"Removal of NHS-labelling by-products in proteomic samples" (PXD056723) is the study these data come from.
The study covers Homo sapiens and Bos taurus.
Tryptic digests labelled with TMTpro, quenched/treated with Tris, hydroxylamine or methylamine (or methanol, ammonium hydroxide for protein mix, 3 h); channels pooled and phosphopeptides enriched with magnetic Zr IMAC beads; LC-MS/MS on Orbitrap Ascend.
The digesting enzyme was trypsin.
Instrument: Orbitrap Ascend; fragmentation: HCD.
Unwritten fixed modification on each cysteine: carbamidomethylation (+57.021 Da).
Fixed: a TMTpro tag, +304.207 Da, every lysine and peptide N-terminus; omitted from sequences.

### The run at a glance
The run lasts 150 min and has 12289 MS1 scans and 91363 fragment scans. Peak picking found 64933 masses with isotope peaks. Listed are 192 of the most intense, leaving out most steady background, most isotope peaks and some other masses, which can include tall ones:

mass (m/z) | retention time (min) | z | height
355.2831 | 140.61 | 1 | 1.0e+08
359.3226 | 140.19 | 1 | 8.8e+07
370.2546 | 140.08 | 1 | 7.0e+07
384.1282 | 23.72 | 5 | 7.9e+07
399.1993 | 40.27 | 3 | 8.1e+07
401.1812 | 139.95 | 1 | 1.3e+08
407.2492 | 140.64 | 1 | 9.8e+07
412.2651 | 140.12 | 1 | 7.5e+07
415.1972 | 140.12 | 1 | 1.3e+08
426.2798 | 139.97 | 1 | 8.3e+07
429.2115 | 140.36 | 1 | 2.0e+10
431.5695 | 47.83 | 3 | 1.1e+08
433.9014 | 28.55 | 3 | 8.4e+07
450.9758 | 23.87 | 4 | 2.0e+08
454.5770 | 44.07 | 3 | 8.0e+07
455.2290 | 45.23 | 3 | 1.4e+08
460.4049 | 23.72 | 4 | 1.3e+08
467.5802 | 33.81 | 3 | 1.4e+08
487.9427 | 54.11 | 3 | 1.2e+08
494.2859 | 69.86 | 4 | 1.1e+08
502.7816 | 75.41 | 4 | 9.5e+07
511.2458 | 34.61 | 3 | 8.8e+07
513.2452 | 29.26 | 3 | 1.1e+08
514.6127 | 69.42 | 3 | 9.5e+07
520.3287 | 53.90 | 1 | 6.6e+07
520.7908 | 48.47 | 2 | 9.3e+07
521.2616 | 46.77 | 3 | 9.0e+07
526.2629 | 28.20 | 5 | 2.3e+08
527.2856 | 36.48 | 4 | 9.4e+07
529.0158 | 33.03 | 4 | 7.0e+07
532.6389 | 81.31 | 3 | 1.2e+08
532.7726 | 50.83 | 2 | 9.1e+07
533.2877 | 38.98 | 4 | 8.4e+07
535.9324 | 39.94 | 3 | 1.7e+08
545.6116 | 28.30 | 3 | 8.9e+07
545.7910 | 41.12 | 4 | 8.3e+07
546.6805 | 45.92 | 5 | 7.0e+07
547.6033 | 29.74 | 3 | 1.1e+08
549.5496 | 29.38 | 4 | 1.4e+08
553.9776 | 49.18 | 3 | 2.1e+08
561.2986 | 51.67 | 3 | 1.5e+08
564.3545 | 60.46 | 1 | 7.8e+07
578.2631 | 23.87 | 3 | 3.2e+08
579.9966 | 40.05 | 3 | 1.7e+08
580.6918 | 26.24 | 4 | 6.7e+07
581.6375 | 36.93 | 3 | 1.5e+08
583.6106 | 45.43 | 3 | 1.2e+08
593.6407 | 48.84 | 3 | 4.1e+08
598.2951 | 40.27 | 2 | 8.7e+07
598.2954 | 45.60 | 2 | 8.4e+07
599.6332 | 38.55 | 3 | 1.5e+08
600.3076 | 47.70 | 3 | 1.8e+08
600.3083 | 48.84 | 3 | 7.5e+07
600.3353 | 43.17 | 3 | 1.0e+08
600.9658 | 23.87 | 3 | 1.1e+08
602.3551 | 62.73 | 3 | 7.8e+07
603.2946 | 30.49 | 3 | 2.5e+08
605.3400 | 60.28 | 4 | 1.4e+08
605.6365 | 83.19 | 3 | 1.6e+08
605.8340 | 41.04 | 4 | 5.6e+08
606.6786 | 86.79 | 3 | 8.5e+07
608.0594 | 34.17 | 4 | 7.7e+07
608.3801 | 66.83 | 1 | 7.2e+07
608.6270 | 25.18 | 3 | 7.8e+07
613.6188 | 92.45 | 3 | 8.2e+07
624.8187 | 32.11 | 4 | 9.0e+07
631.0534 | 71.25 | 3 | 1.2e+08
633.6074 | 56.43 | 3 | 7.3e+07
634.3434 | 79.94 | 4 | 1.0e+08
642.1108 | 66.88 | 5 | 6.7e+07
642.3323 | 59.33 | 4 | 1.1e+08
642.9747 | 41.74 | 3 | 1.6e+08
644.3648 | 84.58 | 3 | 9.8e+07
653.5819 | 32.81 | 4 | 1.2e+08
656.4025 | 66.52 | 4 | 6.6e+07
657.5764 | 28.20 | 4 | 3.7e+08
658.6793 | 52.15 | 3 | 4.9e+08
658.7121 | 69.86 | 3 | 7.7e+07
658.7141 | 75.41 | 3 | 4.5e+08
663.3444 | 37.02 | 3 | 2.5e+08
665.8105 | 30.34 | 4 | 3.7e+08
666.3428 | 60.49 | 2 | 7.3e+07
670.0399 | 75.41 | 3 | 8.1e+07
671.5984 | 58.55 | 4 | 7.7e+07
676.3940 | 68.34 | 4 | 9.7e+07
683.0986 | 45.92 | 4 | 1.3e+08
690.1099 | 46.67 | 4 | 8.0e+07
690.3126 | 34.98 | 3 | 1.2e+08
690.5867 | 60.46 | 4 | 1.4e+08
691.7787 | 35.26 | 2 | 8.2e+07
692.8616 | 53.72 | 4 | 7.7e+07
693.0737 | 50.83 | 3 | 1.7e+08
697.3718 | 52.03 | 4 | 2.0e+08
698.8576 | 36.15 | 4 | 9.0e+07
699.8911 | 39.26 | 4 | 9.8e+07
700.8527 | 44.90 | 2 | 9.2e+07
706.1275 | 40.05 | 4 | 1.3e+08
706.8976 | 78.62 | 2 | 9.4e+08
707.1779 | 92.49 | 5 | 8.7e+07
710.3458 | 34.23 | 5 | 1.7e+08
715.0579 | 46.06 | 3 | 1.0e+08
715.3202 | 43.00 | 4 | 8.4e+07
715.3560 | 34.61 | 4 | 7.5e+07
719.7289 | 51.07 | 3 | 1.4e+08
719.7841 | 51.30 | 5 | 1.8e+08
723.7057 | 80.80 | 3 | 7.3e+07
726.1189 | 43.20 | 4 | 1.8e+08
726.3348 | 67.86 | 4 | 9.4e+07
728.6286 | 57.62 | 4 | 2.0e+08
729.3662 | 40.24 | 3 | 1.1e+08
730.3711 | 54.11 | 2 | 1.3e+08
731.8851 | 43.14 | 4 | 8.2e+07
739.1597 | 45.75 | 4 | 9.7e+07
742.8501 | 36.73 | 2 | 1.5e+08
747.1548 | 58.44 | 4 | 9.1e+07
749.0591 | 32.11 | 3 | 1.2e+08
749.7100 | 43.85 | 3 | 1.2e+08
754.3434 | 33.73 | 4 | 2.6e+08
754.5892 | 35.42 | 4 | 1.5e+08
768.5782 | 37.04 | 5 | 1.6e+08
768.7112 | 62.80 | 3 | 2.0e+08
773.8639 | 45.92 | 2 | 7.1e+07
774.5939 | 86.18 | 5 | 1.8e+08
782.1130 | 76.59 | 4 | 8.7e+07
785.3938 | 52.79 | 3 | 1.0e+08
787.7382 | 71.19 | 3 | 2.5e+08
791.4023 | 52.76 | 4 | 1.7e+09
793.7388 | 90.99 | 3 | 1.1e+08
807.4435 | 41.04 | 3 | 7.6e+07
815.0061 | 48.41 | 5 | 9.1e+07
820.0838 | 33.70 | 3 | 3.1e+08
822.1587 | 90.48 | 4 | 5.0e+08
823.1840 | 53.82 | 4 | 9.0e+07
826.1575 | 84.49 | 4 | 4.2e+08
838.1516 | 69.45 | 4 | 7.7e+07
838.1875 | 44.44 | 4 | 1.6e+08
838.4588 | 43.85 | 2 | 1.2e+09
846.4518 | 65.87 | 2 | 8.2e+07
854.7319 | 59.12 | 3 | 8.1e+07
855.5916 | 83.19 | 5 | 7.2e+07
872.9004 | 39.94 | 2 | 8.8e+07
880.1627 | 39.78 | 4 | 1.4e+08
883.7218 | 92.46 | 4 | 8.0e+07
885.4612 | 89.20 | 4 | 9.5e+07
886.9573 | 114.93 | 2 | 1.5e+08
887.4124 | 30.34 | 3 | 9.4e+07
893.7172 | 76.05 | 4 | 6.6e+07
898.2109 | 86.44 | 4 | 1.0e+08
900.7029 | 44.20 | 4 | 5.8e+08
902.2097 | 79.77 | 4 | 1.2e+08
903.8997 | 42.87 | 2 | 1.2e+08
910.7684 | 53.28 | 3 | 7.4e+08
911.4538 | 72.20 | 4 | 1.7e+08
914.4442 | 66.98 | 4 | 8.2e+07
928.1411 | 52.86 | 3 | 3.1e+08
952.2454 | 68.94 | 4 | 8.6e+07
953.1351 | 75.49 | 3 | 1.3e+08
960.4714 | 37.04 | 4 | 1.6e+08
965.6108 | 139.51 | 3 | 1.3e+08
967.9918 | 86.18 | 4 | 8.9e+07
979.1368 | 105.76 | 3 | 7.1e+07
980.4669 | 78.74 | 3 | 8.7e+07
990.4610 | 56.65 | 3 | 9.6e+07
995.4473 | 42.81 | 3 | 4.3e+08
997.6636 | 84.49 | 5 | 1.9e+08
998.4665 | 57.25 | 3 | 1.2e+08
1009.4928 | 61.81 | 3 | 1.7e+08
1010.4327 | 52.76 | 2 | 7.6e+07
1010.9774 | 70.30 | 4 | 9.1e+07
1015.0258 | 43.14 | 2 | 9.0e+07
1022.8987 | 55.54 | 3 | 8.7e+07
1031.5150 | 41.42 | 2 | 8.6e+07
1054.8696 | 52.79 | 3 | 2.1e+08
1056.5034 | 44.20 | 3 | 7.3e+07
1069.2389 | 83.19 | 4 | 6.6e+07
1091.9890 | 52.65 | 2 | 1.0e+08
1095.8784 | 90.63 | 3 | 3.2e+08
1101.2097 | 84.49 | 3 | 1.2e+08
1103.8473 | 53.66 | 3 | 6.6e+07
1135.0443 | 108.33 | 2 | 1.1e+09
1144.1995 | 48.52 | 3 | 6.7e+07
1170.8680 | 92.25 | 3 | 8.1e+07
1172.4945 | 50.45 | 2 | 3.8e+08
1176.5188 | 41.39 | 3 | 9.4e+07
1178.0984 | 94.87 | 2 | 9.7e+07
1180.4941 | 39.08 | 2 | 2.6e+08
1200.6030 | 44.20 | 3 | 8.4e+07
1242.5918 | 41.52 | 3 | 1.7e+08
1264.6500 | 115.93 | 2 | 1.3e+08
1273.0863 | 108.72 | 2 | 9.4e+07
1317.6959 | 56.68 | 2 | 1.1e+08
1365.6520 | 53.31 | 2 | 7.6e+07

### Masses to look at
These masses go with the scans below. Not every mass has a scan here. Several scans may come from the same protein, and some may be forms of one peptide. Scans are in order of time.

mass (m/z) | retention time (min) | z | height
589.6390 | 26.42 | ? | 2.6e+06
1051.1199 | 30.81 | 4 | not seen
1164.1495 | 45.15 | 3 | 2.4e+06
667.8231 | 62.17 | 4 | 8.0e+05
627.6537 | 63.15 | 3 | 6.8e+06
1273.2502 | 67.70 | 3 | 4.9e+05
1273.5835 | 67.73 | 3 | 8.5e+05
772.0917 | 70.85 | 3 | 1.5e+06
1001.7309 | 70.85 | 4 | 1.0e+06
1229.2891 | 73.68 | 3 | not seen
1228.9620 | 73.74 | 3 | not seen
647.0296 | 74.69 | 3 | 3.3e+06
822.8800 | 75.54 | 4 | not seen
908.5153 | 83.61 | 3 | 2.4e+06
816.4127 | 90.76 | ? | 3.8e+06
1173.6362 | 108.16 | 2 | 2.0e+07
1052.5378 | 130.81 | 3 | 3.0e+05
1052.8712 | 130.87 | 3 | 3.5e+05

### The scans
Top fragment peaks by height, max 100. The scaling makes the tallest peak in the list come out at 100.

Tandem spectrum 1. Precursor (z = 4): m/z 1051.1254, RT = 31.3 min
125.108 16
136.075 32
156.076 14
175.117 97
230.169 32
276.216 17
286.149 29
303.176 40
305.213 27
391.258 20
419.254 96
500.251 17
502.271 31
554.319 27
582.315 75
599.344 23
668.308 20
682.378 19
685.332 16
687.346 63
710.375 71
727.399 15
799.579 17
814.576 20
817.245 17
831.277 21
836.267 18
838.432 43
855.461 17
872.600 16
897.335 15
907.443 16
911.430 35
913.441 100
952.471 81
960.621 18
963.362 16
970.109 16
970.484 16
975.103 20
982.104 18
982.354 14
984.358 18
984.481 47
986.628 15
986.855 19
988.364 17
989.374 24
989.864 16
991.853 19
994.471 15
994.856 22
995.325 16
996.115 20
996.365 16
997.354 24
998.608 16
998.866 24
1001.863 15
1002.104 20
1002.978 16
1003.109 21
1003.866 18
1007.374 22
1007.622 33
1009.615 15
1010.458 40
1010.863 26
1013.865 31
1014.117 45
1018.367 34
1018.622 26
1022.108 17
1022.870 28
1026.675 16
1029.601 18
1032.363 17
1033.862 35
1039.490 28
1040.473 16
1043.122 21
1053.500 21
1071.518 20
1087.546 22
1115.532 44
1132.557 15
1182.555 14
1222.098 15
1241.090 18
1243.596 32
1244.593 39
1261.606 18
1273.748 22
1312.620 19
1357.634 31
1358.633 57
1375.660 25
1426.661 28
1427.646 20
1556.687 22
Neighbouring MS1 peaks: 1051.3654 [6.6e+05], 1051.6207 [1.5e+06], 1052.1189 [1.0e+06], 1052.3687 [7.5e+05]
Likeliest peptide: no confident match

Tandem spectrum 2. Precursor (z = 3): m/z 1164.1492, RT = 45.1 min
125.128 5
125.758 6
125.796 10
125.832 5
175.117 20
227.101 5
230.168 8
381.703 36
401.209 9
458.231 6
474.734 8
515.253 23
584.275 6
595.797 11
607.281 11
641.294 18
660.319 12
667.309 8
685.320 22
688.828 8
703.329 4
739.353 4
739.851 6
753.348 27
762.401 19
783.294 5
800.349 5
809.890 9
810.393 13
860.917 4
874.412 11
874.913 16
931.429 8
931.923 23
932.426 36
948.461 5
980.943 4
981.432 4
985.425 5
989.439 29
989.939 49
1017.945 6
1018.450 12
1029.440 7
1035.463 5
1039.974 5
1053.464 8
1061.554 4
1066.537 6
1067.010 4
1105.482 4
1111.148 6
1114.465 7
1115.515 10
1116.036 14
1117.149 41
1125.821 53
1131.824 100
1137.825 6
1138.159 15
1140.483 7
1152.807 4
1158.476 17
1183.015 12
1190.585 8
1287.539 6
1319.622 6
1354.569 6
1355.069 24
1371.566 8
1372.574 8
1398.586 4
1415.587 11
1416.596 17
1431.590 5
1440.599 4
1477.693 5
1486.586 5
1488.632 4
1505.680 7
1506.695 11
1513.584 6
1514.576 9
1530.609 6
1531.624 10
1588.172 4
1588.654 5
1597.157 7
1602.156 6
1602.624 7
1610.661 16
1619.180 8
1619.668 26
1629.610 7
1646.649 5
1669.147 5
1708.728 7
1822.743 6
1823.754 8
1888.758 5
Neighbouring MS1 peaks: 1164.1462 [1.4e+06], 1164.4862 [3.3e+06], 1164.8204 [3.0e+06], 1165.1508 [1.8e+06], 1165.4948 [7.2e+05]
Likeliest peptide: GREDGELEEGELEDDGAEETQDTS[+79.9663]GGPER
Estimated probability: 95%
Ions assigned:
mz,ion
175.117,y1+
401.209,y3+
458.231,y4+
515.253,y5+
783.294,y7+
762.401,b4+
381.703,b4++
948.461,b6+
474.734,b6++
1061.554,b7+
1190.585,b8+
595.797,b8++
1319.622,b9+
660.319,b9++
688.828,b10++
1505.680,b11+
753.348,b11++
809.890,b12++
874.412,b13++
931.923,b14++
989.439,b15++
1017.945,b16++
1053.464,b17++
1354.569,b22++
584.275,y6-H3PO4+
685.320,y7-H3PO4+
800.349,y8-H3PO4+
1029.440,y10-H3PO4+
1287.539,y12-H3PO4+
1415.587,y14-H3PO4+
1530.609,y15-H3PO4+
931.429,b6-NH3+
1477.693,a11+
1158.476,precursor-NH3+++
810.393,b12++ isotope
874.913,b13++ isotope
932.426,b14++ isotope
989.939,b15++ isotope
1018.450,b16++ isotope
1416.596,y14-H3PO4+ isotope
1506.695,b11+ isotope
1531.624,y15-H3PO4+ isotope

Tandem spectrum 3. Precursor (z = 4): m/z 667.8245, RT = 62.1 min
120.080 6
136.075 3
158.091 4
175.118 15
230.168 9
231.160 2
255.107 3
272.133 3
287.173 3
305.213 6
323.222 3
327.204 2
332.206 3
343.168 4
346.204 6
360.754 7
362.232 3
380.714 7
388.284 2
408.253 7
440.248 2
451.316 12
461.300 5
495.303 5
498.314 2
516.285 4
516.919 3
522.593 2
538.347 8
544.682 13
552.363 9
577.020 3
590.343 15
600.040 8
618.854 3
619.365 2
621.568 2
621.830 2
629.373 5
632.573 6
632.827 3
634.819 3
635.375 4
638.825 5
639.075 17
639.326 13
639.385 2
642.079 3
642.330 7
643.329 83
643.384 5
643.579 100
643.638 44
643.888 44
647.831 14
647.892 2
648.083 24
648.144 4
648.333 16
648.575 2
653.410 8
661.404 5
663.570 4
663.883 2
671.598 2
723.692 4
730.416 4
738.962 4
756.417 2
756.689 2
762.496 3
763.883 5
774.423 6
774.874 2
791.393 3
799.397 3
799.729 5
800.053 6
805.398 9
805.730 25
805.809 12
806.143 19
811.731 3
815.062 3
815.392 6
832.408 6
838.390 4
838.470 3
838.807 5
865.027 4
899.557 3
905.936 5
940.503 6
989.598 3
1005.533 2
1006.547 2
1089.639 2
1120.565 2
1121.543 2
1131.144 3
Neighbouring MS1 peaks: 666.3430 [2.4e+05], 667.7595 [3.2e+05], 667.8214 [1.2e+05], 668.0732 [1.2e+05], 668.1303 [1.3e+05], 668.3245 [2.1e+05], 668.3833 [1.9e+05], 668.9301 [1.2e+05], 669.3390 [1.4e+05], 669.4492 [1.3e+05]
Likeliest peptide: RTES[+79.9663]FHSYRDFQTINLNR
Estimated probability: 85%
Lower-ranked matches: RT[+79.9663]ESFHSYRDFQTINLNR (prob. 10%)
The doubt is over which residue is modified.
Ions assigned, taking the likeliest candidate:
mz,ion
175.118,y1+
516.285,y4+
629.373,y5+
730.416,y6+
1005.533,y8+
1120.565,y9+
763.883,y12++
832.408,y13++
905.936,y14++
231.160,b1++
346.204,b3++
158.091,y1-NH3+
272.133,y2-NH3+
380.714,b4-H3PO4++
643.329,precursor-H3PO4++++
663.570,precursor-NH3++++
120.080,F immonium
136.075,Y immonium
305.213,tag ion
643.579,precursor-H3PO4++++ isotope

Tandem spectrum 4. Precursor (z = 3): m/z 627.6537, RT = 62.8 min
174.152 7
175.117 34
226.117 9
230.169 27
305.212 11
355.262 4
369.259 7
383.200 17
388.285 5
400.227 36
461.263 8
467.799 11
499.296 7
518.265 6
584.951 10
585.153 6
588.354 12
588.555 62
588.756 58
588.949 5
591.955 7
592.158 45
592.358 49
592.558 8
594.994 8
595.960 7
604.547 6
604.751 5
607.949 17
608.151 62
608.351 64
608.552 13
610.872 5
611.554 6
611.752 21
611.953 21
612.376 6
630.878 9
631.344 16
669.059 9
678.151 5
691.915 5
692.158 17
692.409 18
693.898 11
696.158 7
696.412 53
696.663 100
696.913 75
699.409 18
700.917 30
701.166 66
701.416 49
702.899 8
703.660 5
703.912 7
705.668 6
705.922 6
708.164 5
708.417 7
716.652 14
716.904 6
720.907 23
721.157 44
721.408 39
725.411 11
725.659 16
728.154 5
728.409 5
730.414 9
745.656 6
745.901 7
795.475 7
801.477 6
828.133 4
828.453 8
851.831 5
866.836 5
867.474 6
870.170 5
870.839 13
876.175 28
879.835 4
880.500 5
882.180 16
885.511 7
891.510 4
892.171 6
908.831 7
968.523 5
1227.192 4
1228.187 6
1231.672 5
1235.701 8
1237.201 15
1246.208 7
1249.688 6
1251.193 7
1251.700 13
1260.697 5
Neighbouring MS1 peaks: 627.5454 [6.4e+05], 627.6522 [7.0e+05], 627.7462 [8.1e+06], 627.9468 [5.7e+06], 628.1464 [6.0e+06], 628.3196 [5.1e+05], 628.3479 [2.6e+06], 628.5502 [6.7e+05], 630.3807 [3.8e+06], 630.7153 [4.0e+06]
Likeliest peptide: SS[+79.9663]PSGITHVIASNAR
Estimated probability: 65%
Lower-ranked matches: SSPS[+79.9663]GITHVIASNAR (prob. 20%); something unlisted (prob. 15%)
The doubt is over which residue is modified.
Ions assigned, taking the likeliest candidate:
mz,ion
175.117,y1+
518.265,y5+
631.344,y6+
730.414,y7+
867.474,y8+
968.523,y9+
461.263,b2-H3PO4+
594.994,precursor-H3PO4+++
305.212,tag ion

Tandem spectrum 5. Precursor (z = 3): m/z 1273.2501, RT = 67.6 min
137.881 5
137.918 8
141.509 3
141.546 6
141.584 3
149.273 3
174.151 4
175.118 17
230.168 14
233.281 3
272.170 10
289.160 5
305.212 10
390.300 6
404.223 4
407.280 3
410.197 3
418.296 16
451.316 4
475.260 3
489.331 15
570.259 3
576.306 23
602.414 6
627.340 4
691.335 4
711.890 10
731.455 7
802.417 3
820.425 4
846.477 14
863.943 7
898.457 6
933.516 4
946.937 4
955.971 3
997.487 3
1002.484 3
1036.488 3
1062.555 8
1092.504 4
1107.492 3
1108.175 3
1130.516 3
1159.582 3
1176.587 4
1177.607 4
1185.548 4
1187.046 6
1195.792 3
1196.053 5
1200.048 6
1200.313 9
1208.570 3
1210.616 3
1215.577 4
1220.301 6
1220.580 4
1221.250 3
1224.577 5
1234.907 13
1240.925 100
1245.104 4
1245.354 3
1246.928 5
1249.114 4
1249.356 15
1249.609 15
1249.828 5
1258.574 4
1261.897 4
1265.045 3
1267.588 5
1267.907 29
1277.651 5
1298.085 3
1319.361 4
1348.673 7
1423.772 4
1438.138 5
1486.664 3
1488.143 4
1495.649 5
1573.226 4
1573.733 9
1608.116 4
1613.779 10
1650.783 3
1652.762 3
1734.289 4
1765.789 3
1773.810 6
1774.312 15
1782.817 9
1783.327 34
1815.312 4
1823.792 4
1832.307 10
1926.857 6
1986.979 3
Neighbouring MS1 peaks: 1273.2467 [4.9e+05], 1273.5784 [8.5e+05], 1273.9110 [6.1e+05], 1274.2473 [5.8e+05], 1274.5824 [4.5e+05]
Likeliest peptide: LALEDSENTASTNCDS[+79.9663]SSEGLEKDTATQR
Estimated probability: 35%
Lower-ranked matches: LALEDSENTASTNCDSS[+79.9663]SEGLEKDTATQR (prob. 35%); LALEDSENTASTNCDSSS[+79.9663]EGLEKDTATQR (prob. 30%)
The doubt is over which residue is modified.
Ions assigned, taking the likeliest candidate:
mz,ion
175.118,y1+
404.223,y3+
475.260,y4+
576.306,y5+
691.335,y6+
711.890,y10++
946.937,y14++
418.296,b1+
489.331,b2+
602.414,b3+
731.455,b4+
846.477,b5+
933.516,b6+
1062.555,b7+
1176.587,b8+
1277.651,b9+
1348.673,b10+
1650.783,b13+
1092.504,y17-H3PO4++
1159.582,b8-NH3+
390.300,a1+
1267.588,precursor-NH3+++
305.212,tag ion

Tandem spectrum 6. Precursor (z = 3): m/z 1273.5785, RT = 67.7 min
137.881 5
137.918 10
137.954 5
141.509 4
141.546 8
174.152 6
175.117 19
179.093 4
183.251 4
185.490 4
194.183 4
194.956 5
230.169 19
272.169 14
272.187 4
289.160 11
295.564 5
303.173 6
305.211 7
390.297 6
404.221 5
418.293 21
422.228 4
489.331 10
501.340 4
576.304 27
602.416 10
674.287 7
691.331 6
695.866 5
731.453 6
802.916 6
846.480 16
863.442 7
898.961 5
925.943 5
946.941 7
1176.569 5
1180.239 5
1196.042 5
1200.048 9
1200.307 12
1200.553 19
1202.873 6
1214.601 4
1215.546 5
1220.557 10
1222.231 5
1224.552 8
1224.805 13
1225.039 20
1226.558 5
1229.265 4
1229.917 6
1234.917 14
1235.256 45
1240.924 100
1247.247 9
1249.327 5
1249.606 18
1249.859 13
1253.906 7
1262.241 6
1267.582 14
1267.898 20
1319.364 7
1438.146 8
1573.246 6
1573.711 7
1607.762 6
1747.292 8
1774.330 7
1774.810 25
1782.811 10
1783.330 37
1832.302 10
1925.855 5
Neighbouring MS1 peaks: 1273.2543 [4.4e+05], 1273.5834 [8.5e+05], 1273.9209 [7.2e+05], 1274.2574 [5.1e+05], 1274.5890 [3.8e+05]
Likeliest peptide: LALEDSENTASTNCDS[+79.9663]SSEGLEKDTATQR with an M+1 precursor
Estimated probability: 35%
Lower-ranked matches: LALEDS[+79.9663]ENTASTNCDSSSEGLEKDTATQR with an M+1 precursor (prob. 25%); LALEDSENTASTNCDSSS[+79.9663]EGLEKDTATQR with an M+1 precursor (prob. 10%); LALEDSENTASTNCDSS[+79.9663]SEGLEKDTATQR with an M+1 precursor (prob. 5%); something unlisted (prob. 25%)
The doubt is over which residue is modified.
Ions assigned, taking the likeliest candidate:
mz,ion
175.117,y1+
303.173,y2+
404.221,y3+
576.304,y5+
691.331,y6+
863.442,y13++
946.941,y14++
418.293,b1+
489.331,b2+
602.416,b3+
731.453,b4+
846.480,b5+
1925.855,b15+
390.297,a1+
305.211,tag ion

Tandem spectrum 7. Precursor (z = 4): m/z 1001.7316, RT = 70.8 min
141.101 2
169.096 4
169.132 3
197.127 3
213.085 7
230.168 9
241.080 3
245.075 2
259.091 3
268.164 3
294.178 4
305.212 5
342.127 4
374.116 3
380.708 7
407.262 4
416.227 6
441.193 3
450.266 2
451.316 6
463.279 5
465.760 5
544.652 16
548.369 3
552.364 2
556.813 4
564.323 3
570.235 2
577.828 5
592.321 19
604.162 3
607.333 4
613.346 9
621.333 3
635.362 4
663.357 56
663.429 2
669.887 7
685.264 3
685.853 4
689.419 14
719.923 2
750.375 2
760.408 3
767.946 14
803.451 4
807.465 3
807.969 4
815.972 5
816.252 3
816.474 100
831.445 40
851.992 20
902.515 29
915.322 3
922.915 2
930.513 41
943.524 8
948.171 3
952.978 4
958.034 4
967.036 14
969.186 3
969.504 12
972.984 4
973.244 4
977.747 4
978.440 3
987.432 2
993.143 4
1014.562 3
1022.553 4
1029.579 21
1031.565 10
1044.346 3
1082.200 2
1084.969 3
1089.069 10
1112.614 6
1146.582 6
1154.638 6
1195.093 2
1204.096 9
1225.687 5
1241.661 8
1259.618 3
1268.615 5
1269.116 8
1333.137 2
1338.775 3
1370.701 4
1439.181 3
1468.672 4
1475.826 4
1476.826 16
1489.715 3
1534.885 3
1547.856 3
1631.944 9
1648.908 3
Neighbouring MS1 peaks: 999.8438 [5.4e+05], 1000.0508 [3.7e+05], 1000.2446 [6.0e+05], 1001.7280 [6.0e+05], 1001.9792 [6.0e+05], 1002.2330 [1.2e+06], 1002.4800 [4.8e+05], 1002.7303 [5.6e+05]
Likeliest peptide: GTEAPAVVT[+79.9663]EEEDDDEETAPPVIAPRPDHTK
Estimated probability: 99%
Ions assigned:
mz,ion
451.316,y1+
552.364,y2+
689.419,y3+
577.828,y7++
1225.687,y8+
613.346,y8++
1338.775,y9+
669.887,y9++
1534.885,y11+
767.946,y11++
1631.944,y12+
816.474,y12++
544.652,y12+++
851.992,y13++
902.515,y14++
967.036,y15++
1031.565,y16++
1089.069,y17++
1146.582,y18++
1204.096,y19++
1268.615,y20++
1333.137,y21++
463.279,b2+
592.321,b3+
663.357,b4+
760.408,b5+
831.445,b6+
930.513,b7+
1029.579,b8+
1468.672,b11+
807.465,y12-H2O++
958.034,y15-H2O++
1022.553,y16-H2O++
1195.093,y19-H2O++
1259.618,y20-H2O++
1439.181,y23-H3PO4++
1112.614,b9-H3PO4+
1241.661,b10-H3PO4+
1370.701,b11-H3PO4+
564.323,a3+
635.362,a4+
803.451,a6+
141.101,AP-CO internal
169.096,AP internal
169.132,PV-CO internal
197.127,PV internal
213.085,PD internal
241.080,EE-H2O internal
245.075,ED internal
259.091,EE internal
268.164,PAV internal
294.178,PPV internal
374.116,EED internal
407.262,PPVI internal
305.212,tag ion
807.969,y12-H2O++ isotope
1269.116,y20++ isotope

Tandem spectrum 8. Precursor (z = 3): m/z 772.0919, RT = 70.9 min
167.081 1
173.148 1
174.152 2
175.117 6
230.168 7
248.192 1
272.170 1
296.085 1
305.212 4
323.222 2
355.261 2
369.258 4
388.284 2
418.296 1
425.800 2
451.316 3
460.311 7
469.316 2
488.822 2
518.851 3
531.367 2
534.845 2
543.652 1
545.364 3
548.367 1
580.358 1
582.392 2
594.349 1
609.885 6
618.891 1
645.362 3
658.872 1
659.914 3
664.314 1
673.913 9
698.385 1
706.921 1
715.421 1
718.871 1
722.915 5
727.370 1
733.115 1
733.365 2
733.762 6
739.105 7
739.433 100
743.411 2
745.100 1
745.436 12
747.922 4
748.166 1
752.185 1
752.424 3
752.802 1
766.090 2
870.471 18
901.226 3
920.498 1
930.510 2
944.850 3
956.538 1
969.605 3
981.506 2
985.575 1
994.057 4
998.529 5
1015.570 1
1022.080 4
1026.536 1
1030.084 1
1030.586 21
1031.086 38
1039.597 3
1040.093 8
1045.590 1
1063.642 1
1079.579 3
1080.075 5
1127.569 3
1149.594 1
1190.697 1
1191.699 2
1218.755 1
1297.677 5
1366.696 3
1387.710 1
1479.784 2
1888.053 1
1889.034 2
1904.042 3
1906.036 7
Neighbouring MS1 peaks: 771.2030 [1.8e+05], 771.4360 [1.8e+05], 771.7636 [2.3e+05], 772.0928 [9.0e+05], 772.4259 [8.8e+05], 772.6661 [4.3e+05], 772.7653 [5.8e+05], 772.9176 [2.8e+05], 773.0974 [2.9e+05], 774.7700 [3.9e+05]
Likeliest peptide: KLS[+79.9663]GLEQPQGALQTR
Estimated probability: 99%
Ions assigned:
mz,ion
175.117,y1+
645.362,y6+
870.471,y8+
998.529,y9+
1127.569,y10+
1297.677,y12+
369.258,b1++
425.800,b2++
594.349,b5++
658.872,b6++
981.506,y9-NH3+
1366.696,y13-H3PO4+
1479.784,y14-H3PO4+
460.311,b3-H3PO4++
488.822,b4-H3PO4++
545.364,b5-H3PO4++
1218.755,b6-H3PO4+
609.885,b6-H3PO4++
673.913,b7-H3PO4++
739.433,precursor-H3PO4+++
766.090,precursor-H2O+++
305.212,tag ion

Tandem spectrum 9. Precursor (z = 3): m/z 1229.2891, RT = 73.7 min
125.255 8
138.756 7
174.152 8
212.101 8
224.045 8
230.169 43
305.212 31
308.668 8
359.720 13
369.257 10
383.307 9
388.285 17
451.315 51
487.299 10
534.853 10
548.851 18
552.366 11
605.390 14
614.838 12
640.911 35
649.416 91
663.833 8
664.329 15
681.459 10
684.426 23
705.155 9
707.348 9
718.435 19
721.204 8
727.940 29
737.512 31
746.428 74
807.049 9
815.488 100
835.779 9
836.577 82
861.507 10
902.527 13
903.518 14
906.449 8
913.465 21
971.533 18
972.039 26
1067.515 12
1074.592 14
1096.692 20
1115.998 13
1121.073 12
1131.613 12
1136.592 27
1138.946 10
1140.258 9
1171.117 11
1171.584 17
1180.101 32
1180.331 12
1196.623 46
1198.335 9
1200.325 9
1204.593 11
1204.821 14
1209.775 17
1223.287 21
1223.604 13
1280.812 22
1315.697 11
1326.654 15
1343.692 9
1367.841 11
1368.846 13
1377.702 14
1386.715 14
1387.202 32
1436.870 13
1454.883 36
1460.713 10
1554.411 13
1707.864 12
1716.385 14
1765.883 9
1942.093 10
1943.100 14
Likeliest peptide: KVPYLASSPSTSDGGTDSPGTASPS[+79.9663]PTK with an M+1 precursor
Estimated probability: 99%
Ions assigned:
mz,ion
451.315,y1+
552.366,y2+
649.416,y3+
913.465,y5+
1326.654,y10+
663.833,y10++
707.348,y11++
1115.998,y20++
737.512,b1+
369.257,b1++
836.577,b2+
1096.692,b4+
548.851,b4++
1209.775,b5+
605.390,b5++
1280.812,b6+
640.911,b6++
1367.841,b7+
684.426,b7++
1454.883,b8+
727.940,b8++
971.533,b13++
1136.592,b17++
1180.101,b18++
1386.715,b23++
718.435,y4-H3PO4+
359.720,y4-H3PO4++
815.488,y5-H3PO4+
902.527,y6-H3PO4+
1074.592,y8-H3PO4+
1131.613,y9-H3PO4+
614.838,y10-H3PO4++
1315.697,y11-H3PO4+
1436.870,b8-H2O+
861.507,b11-H2O++
1171.117,b18-H2O++
1171.584,b18-NH3++
1377.702,b23-H2O++
1223.287,precursor-NH3+++
305.212,tag ion
664.329,y10++ isotope
972.039,b13++ isotope
1368.846,b7+ isotope

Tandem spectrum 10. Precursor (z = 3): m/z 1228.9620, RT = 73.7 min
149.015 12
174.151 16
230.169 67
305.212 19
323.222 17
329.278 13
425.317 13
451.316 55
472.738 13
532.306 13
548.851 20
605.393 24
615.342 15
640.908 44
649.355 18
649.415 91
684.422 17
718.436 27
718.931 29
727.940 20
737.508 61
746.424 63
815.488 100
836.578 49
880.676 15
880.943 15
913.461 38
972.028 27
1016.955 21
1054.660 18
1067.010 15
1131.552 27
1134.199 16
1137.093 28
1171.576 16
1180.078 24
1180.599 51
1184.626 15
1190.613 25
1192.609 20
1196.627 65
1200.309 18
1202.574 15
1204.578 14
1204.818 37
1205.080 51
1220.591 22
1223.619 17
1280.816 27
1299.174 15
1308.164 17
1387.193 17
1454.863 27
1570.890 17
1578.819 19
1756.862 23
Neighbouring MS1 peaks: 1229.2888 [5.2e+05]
Likeliest peptide: KVPYLASSPSTSDGGTDSPGTASPS[+79.9663]PTK
Estimated probability: 90%
Ions assigned:
mz,ion
451.316,y1+
649.415,y3+
913.461,y5+
737.508,b1+
836.578,b2+
548.851,b4++
605.393,b5++
1280.816,b6+
640.908,b6++
684.422,b7++
1454.863,b8+
727.940,b8++
718.436,y4-H3PO4+
815.488,y5-H3PO4+
1067.010,y20-H3PO4++
718.931,b8-H2O++
1171.576,b18-NH3++
1299.174,b21-NH3++
305.212,tag ion

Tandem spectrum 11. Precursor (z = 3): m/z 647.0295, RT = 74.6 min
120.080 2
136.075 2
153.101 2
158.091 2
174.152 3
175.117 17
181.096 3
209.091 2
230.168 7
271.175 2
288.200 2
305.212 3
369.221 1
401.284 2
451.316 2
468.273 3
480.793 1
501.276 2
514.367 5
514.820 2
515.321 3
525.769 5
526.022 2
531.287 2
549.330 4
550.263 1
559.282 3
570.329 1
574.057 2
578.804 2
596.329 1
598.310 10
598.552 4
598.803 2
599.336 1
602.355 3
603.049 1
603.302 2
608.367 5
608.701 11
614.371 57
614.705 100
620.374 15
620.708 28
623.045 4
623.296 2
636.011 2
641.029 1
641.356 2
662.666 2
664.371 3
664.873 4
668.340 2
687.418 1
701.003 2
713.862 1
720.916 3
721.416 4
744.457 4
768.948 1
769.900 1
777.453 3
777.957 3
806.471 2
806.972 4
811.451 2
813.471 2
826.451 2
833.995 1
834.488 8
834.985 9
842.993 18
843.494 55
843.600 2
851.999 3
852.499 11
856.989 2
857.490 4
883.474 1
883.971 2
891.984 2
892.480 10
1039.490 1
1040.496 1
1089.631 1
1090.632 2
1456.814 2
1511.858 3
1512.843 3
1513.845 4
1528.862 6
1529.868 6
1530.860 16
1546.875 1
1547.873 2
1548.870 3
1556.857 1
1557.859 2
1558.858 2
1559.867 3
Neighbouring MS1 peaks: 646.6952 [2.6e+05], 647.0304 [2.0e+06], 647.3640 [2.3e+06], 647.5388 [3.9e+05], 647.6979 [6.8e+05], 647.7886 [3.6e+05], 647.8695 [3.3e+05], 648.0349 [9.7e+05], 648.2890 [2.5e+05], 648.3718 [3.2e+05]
Likeliest peptide: YQKS[+79.9663]TELLIR
Estimated probability: 99%
Ions assigned:
mz,ion
175.117,y1+
288.200,y2+
401.284,y3+
514.367,y4+
744.457,y6+
468.273,b1+
596.329,b2+
514.820,b3++
598.310,b4++
769.900,b7++
826.451,b8++
158.091,y1-NH3+
271.175,y2-NH3+
813.471,y7-H3PO4+
687.418,y9-H3PO4++
549.330,b4-H3PO4++
664.371,b6-H3PO4++
720.916,b7-H3PO4++
777.453,b8-H3PO4++
833.995,b9-H3PO4++
614.371,precursor-H3PO4+++
641.029,precursor-H2O+++
641.356,precursor-NH3+++
136.075,Y immonium
305.212,tag ion
614.705,precursor-H3PO4+++ isotope
664.873,b6-H3PO4++ isotope
721.416,b7-H3PO4++ isotope
777.957,b8-H3PO4++ isotope

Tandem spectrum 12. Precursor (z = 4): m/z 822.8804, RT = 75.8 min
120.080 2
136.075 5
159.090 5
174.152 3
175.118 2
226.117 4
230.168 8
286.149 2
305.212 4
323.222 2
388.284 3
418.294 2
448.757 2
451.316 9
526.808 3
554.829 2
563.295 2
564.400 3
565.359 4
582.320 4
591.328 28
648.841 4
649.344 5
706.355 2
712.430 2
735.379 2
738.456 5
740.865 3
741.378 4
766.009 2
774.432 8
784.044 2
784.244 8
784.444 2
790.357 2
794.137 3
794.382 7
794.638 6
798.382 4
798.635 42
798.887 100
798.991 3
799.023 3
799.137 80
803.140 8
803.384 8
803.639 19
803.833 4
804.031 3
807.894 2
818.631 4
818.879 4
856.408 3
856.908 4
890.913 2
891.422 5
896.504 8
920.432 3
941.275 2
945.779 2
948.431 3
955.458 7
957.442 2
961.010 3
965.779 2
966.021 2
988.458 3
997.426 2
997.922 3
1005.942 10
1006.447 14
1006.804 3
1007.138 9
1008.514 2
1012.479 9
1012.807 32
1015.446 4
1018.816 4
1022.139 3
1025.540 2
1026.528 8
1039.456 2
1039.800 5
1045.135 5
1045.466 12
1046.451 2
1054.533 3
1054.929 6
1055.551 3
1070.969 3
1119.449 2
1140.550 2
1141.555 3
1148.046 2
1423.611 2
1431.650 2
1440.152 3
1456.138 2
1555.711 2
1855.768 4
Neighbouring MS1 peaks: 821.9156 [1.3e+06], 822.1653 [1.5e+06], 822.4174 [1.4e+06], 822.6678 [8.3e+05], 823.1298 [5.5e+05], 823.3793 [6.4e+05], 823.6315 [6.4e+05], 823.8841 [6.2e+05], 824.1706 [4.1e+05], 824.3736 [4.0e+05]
Likeliest peptide: no reliable match

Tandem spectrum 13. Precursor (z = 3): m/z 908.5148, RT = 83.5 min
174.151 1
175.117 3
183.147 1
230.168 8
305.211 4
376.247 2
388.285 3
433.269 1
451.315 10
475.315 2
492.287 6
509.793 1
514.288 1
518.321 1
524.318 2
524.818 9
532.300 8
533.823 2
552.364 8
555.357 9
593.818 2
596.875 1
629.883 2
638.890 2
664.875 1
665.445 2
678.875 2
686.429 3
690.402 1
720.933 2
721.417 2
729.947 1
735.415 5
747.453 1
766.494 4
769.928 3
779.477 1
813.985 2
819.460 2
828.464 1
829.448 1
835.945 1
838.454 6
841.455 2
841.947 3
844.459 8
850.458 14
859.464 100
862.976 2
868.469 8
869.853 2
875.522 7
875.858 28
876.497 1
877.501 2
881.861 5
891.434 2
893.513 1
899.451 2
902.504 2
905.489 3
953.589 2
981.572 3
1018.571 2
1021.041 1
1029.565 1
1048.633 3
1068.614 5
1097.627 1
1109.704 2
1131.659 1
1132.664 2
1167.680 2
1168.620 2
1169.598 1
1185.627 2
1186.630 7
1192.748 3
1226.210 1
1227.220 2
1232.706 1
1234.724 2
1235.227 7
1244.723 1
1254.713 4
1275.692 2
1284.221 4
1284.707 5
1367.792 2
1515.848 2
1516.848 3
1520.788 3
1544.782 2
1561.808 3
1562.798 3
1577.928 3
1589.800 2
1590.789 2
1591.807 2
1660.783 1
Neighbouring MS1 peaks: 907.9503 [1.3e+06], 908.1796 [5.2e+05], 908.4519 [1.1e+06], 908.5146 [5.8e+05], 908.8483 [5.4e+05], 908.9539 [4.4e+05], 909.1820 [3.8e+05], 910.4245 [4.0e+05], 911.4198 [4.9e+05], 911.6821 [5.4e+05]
Likeliest peptide: QKNS[+79.9663]PLLSVSSQTITK
Estimated probability: 99%
Ions assigned:
mz,ion
451.315,y1+
552.364,y2+
665.445,y3+
766.494,y4+
981.572,y6+
1068.614,y7+
1167.680,y8+
1254.713,y9+
1367.792,y10+
1577.928,y12+
433.269,b1+
678.875,b6++
735.415,b7++
828.464,b9++
1048.633,b4-H3PO4+
524.818,b4-H3PO4++
629.883,b6-H3PO4++
686.429,b7-H3PO4++
729.947,b8-H3PO4++
769.928,b8-H2O++
779.477,b9-H3PO4++
819.460,b9-H2O++
862.976,b10-H2O++
1021.041,b13-H2O++
875.858,precursor-H3PO4+++
902.504,precursor-H2O+++
305.211,tag ion

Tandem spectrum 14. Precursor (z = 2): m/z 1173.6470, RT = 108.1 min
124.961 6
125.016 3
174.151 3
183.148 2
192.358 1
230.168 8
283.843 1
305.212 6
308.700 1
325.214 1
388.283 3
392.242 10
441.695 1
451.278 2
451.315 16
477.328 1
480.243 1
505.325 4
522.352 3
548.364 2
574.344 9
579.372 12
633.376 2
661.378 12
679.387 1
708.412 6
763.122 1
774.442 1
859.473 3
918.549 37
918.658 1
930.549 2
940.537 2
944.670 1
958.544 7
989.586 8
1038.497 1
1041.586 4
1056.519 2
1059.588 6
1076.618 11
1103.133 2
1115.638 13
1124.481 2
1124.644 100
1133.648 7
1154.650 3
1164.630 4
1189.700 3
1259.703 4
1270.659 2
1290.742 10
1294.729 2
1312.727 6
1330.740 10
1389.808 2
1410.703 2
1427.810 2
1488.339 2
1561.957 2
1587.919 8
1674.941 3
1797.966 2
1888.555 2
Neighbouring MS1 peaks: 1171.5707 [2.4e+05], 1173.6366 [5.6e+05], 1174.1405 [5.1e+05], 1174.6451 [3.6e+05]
Likeliest peptide: SLS[+79.9663]SPTVTLSAPLEGAK
Estimated probability: 75%
Lower-ranked matches: SLSS[+79.9663]PTVTLSAPLEGAK (prob. 10%)
The doubt is over which residue is modified.
Ions assigned, taking the likeliest candidate:
mz,ion
451.315,y1+
522.352,y2+
579.372,y3+
708.412,y4+
918.549,y6+
989.586,y7+
1076.618,y8+
1189.700,y9+
1290.742,y10+
1389.808,y11+
1587.919,y13+
1674.941,y14+
392.242,b1+
505.325,b2+
1056.519,b7+
1270.659,b9+
574.344,b3-H3PO4+
661.378,b4-H3PO4+
859.473,b6-H3PO4+
958.544,b7-H3PO4+
1059.588,b8-H3PO4+
1259.703,b10-H3PO4+
1330.740,b11-H3PO4+
1410.703,b11-H2O+
1797.966,b16-H3PO4+
477.328,a2+
1124.644,precursor-H3PO4++
1164.630,precursor-H2O++
305.212,tag ion

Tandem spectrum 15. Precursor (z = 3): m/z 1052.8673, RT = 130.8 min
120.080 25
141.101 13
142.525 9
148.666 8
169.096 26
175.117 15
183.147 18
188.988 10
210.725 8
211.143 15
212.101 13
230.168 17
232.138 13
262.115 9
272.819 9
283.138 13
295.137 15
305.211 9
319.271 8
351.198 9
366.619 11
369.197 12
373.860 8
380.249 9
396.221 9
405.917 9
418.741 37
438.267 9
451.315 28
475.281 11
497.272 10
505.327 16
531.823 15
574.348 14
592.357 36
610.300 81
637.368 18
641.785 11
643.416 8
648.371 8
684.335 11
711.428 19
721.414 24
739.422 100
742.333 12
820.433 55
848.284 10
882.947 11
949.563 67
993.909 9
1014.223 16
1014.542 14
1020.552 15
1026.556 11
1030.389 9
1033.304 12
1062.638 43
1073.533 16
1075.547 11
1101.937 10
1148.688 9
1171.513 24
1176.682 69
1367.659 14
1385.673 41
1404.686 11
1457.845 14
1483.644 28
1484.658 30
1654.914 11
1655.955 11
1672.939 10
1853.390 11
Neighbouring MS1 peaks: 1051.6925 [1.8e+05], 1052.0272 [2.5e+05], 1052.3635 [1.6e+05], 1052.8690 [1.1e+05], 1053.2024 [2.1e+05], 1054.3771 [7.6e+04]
Likeliest peptide: SLSFPILNPALSQPSQPSS[+79.9663]PLPGSHGR with an M+1 precursor
Estimated probability: 90%
Lower-ranked matches: SLSFPILNPALSQPSQPS[+79.9663]SPLPGSHGR with an M+1 precursor (prob. 10%)
The doubt is over which residue is modified.
Ions assigned, taking the likeliest candidate:
mz,ion
175.117,y1+
232.138,y2+
369.197,y3+
610.300,y6+
820.433,y8+
1171.513,y11+
1483.644,y14+
742.333,y14++
505.327,b2+
592.357,b3+
739.422,b4+
949.563,b6+
1062.638,b7+
1176.682,b8+
1457.845,b11+
1672.939,b13+
1073.533,y11-H3PO4+
1385.673,y14-H3PO4+
574.348,b3-H2O+
721.414,b4-H2O+
711.428,a4+
1148.688,a8+
141.101,PA-CO internal
169.096,PA internal
183.147,PI-CO internal
211.143,PI internal
212.101,NP internal
283.138,NPA internal
396.221,LNPA internal
438.267,PILN internal
120.080,F immonium
305.211,tag ion
1484.658,y14+ isotope

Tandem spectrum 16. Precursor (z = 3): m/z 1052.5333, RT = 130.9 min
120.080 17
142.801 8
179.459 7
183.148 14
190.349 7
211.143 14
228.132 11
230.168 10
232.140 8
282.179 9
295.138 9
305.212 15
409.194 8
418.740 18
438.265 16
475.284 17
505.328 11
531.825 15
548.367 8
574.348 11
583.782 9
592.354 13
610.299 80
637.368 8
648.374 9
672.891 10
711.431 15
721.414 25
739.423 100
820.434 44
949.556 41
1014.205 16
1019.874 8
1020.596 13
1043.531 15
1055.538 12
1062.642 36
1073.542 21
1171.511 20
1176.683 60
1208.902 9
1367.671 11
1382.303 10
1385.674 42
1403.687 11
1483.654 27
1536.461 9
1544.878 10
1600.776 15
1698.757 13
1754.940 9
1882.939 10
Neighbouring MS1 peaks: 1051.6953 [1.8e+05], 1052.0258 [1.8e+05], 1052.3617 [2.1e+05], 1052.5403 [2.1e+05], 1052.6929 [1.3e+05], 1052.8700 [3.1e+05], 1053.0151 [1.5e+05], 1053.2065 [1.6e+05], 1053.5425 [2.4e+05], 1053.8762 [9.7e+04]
Likeliest peptide: SLSFPILNPALSQPSQPSS[+79.9663]PLPGSHGR
Estimated probability: 90%
Lower-ranked matches: SLSFPILNPALSQPSQPS[+79.9663]SPLPGSHGR (prob. 5%)
The doubt is over which residue is modified.
Ions assigned, taking the likeliest candidate:
mz,ion
232.140,y2+
610.299,y6+
820.434,y8+
1171.511,y11+
1483.654,y14+
1698.757,y16+
505.328,b2+
592.354,b3+
739.423,b4+
949.556,b6+
1062.642,b7+
1176.683,b8+
1544.878,b12+
1073.542,y11-H3PO4+
1385.674,y14-H3PO4+
1600.776,y16-H3PO4+
574.348,b3-H2O+
721.414,b4-H2O+
711.431,a4+
1019.874,precursor-H3PO4+++
183.148,PI-CO internal
211.143,PI internal
228.132,LN internal
282.179,PAL internal
438.265,PILN internal
120.080,F immonium
305.212,tag ion

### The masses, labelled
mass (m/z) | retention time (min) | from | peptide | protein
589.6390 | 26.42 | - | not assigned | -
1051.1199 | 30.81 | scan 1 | not assigned | -
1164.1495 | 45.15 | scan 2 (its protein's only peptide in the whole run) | GREDGELEEGELEDDGAEETQDTS[+79.9663]GGPER | ZC3H4 (rests on one peptide)
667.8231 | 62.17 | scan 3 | RTES[+79.9663]FHSYRDFQTINLNR (site uncertain) | KCTD3
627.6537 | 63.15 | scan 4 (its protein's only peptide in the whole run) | SS[+79.9663]PSGITHVIASNAR (site uncertain) | SLF1 (rests on one peptide)
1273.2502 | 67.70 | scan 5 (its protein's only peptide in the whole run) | LALEDSENTASTNCDS[+79.9663]SSEGLEKDTATQR (site uncertain) | C5orf22 (rests on one peptide)
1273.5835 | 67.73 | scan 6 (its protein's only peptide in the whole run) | LALEDSENTASTNCDS[+79.9663]SSEGLEKDTATQR with an M+1 precursor (only a guess) | C5orf22, if the peptide is right (rests on one peptide)
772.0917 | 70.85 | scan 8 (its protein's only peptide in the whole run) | KLS[+79.9663]GLEQPQGALQTR | WDR74 (rests on one peptide)
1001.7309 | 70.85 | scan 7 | GTEAPAVVT[+79.9663]EEEDDDEETAPPVIAPRPDHTK | PAK2
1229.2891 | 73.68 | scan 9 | KVPYLASSPSTSDGGTDSPGTASPS[+79.9663]PTK with an M+1 precursor | KCTD3
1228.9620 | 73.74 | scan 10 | KVPYLASSPSTSDGGTDSPGTASPS[+79.9663]PTK | KCTD3
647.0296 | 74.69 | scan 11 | YQKS[+79.9663]TELLIR | H3C15 (or a close relative)
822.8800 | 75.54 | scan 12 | not assigned | -
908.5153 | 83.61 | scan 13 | QKNS[+79.9663]PLLSVSSQTITK | RNF214
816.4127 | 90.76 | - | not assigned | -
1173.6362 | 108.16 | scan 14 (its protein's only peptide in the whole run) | SLS[+79.9663]SPTVTLSAPLEGAK (site uncertain) | NEDD4L (rests on one peptide)
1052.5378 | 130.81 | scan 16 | SLSFPILNPALSQPSQPSS[+79.9663]PLPGSHGR (site uncertain) | RNF214
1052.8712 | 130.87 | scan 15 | SLSFPILNPALSQPSQPSS[+79.9663]PLPGSHGR with an M+1 precursor (site uncertain) | RNF214

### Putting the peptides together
- Scans 3, 9 and 10: 2 peptides of BTB/POZ domain-containing protein KCTD3 (KCTD3, Q9Y597). These scans cover residues 661-678 and 769-796 of its 815 residues.
- Scans 13, 15 and 16: 2 peptides of RING finger protein 214 (RNF214, Q8ND24). These scans cover residues 44-59 and 483-509 of its 703 residues.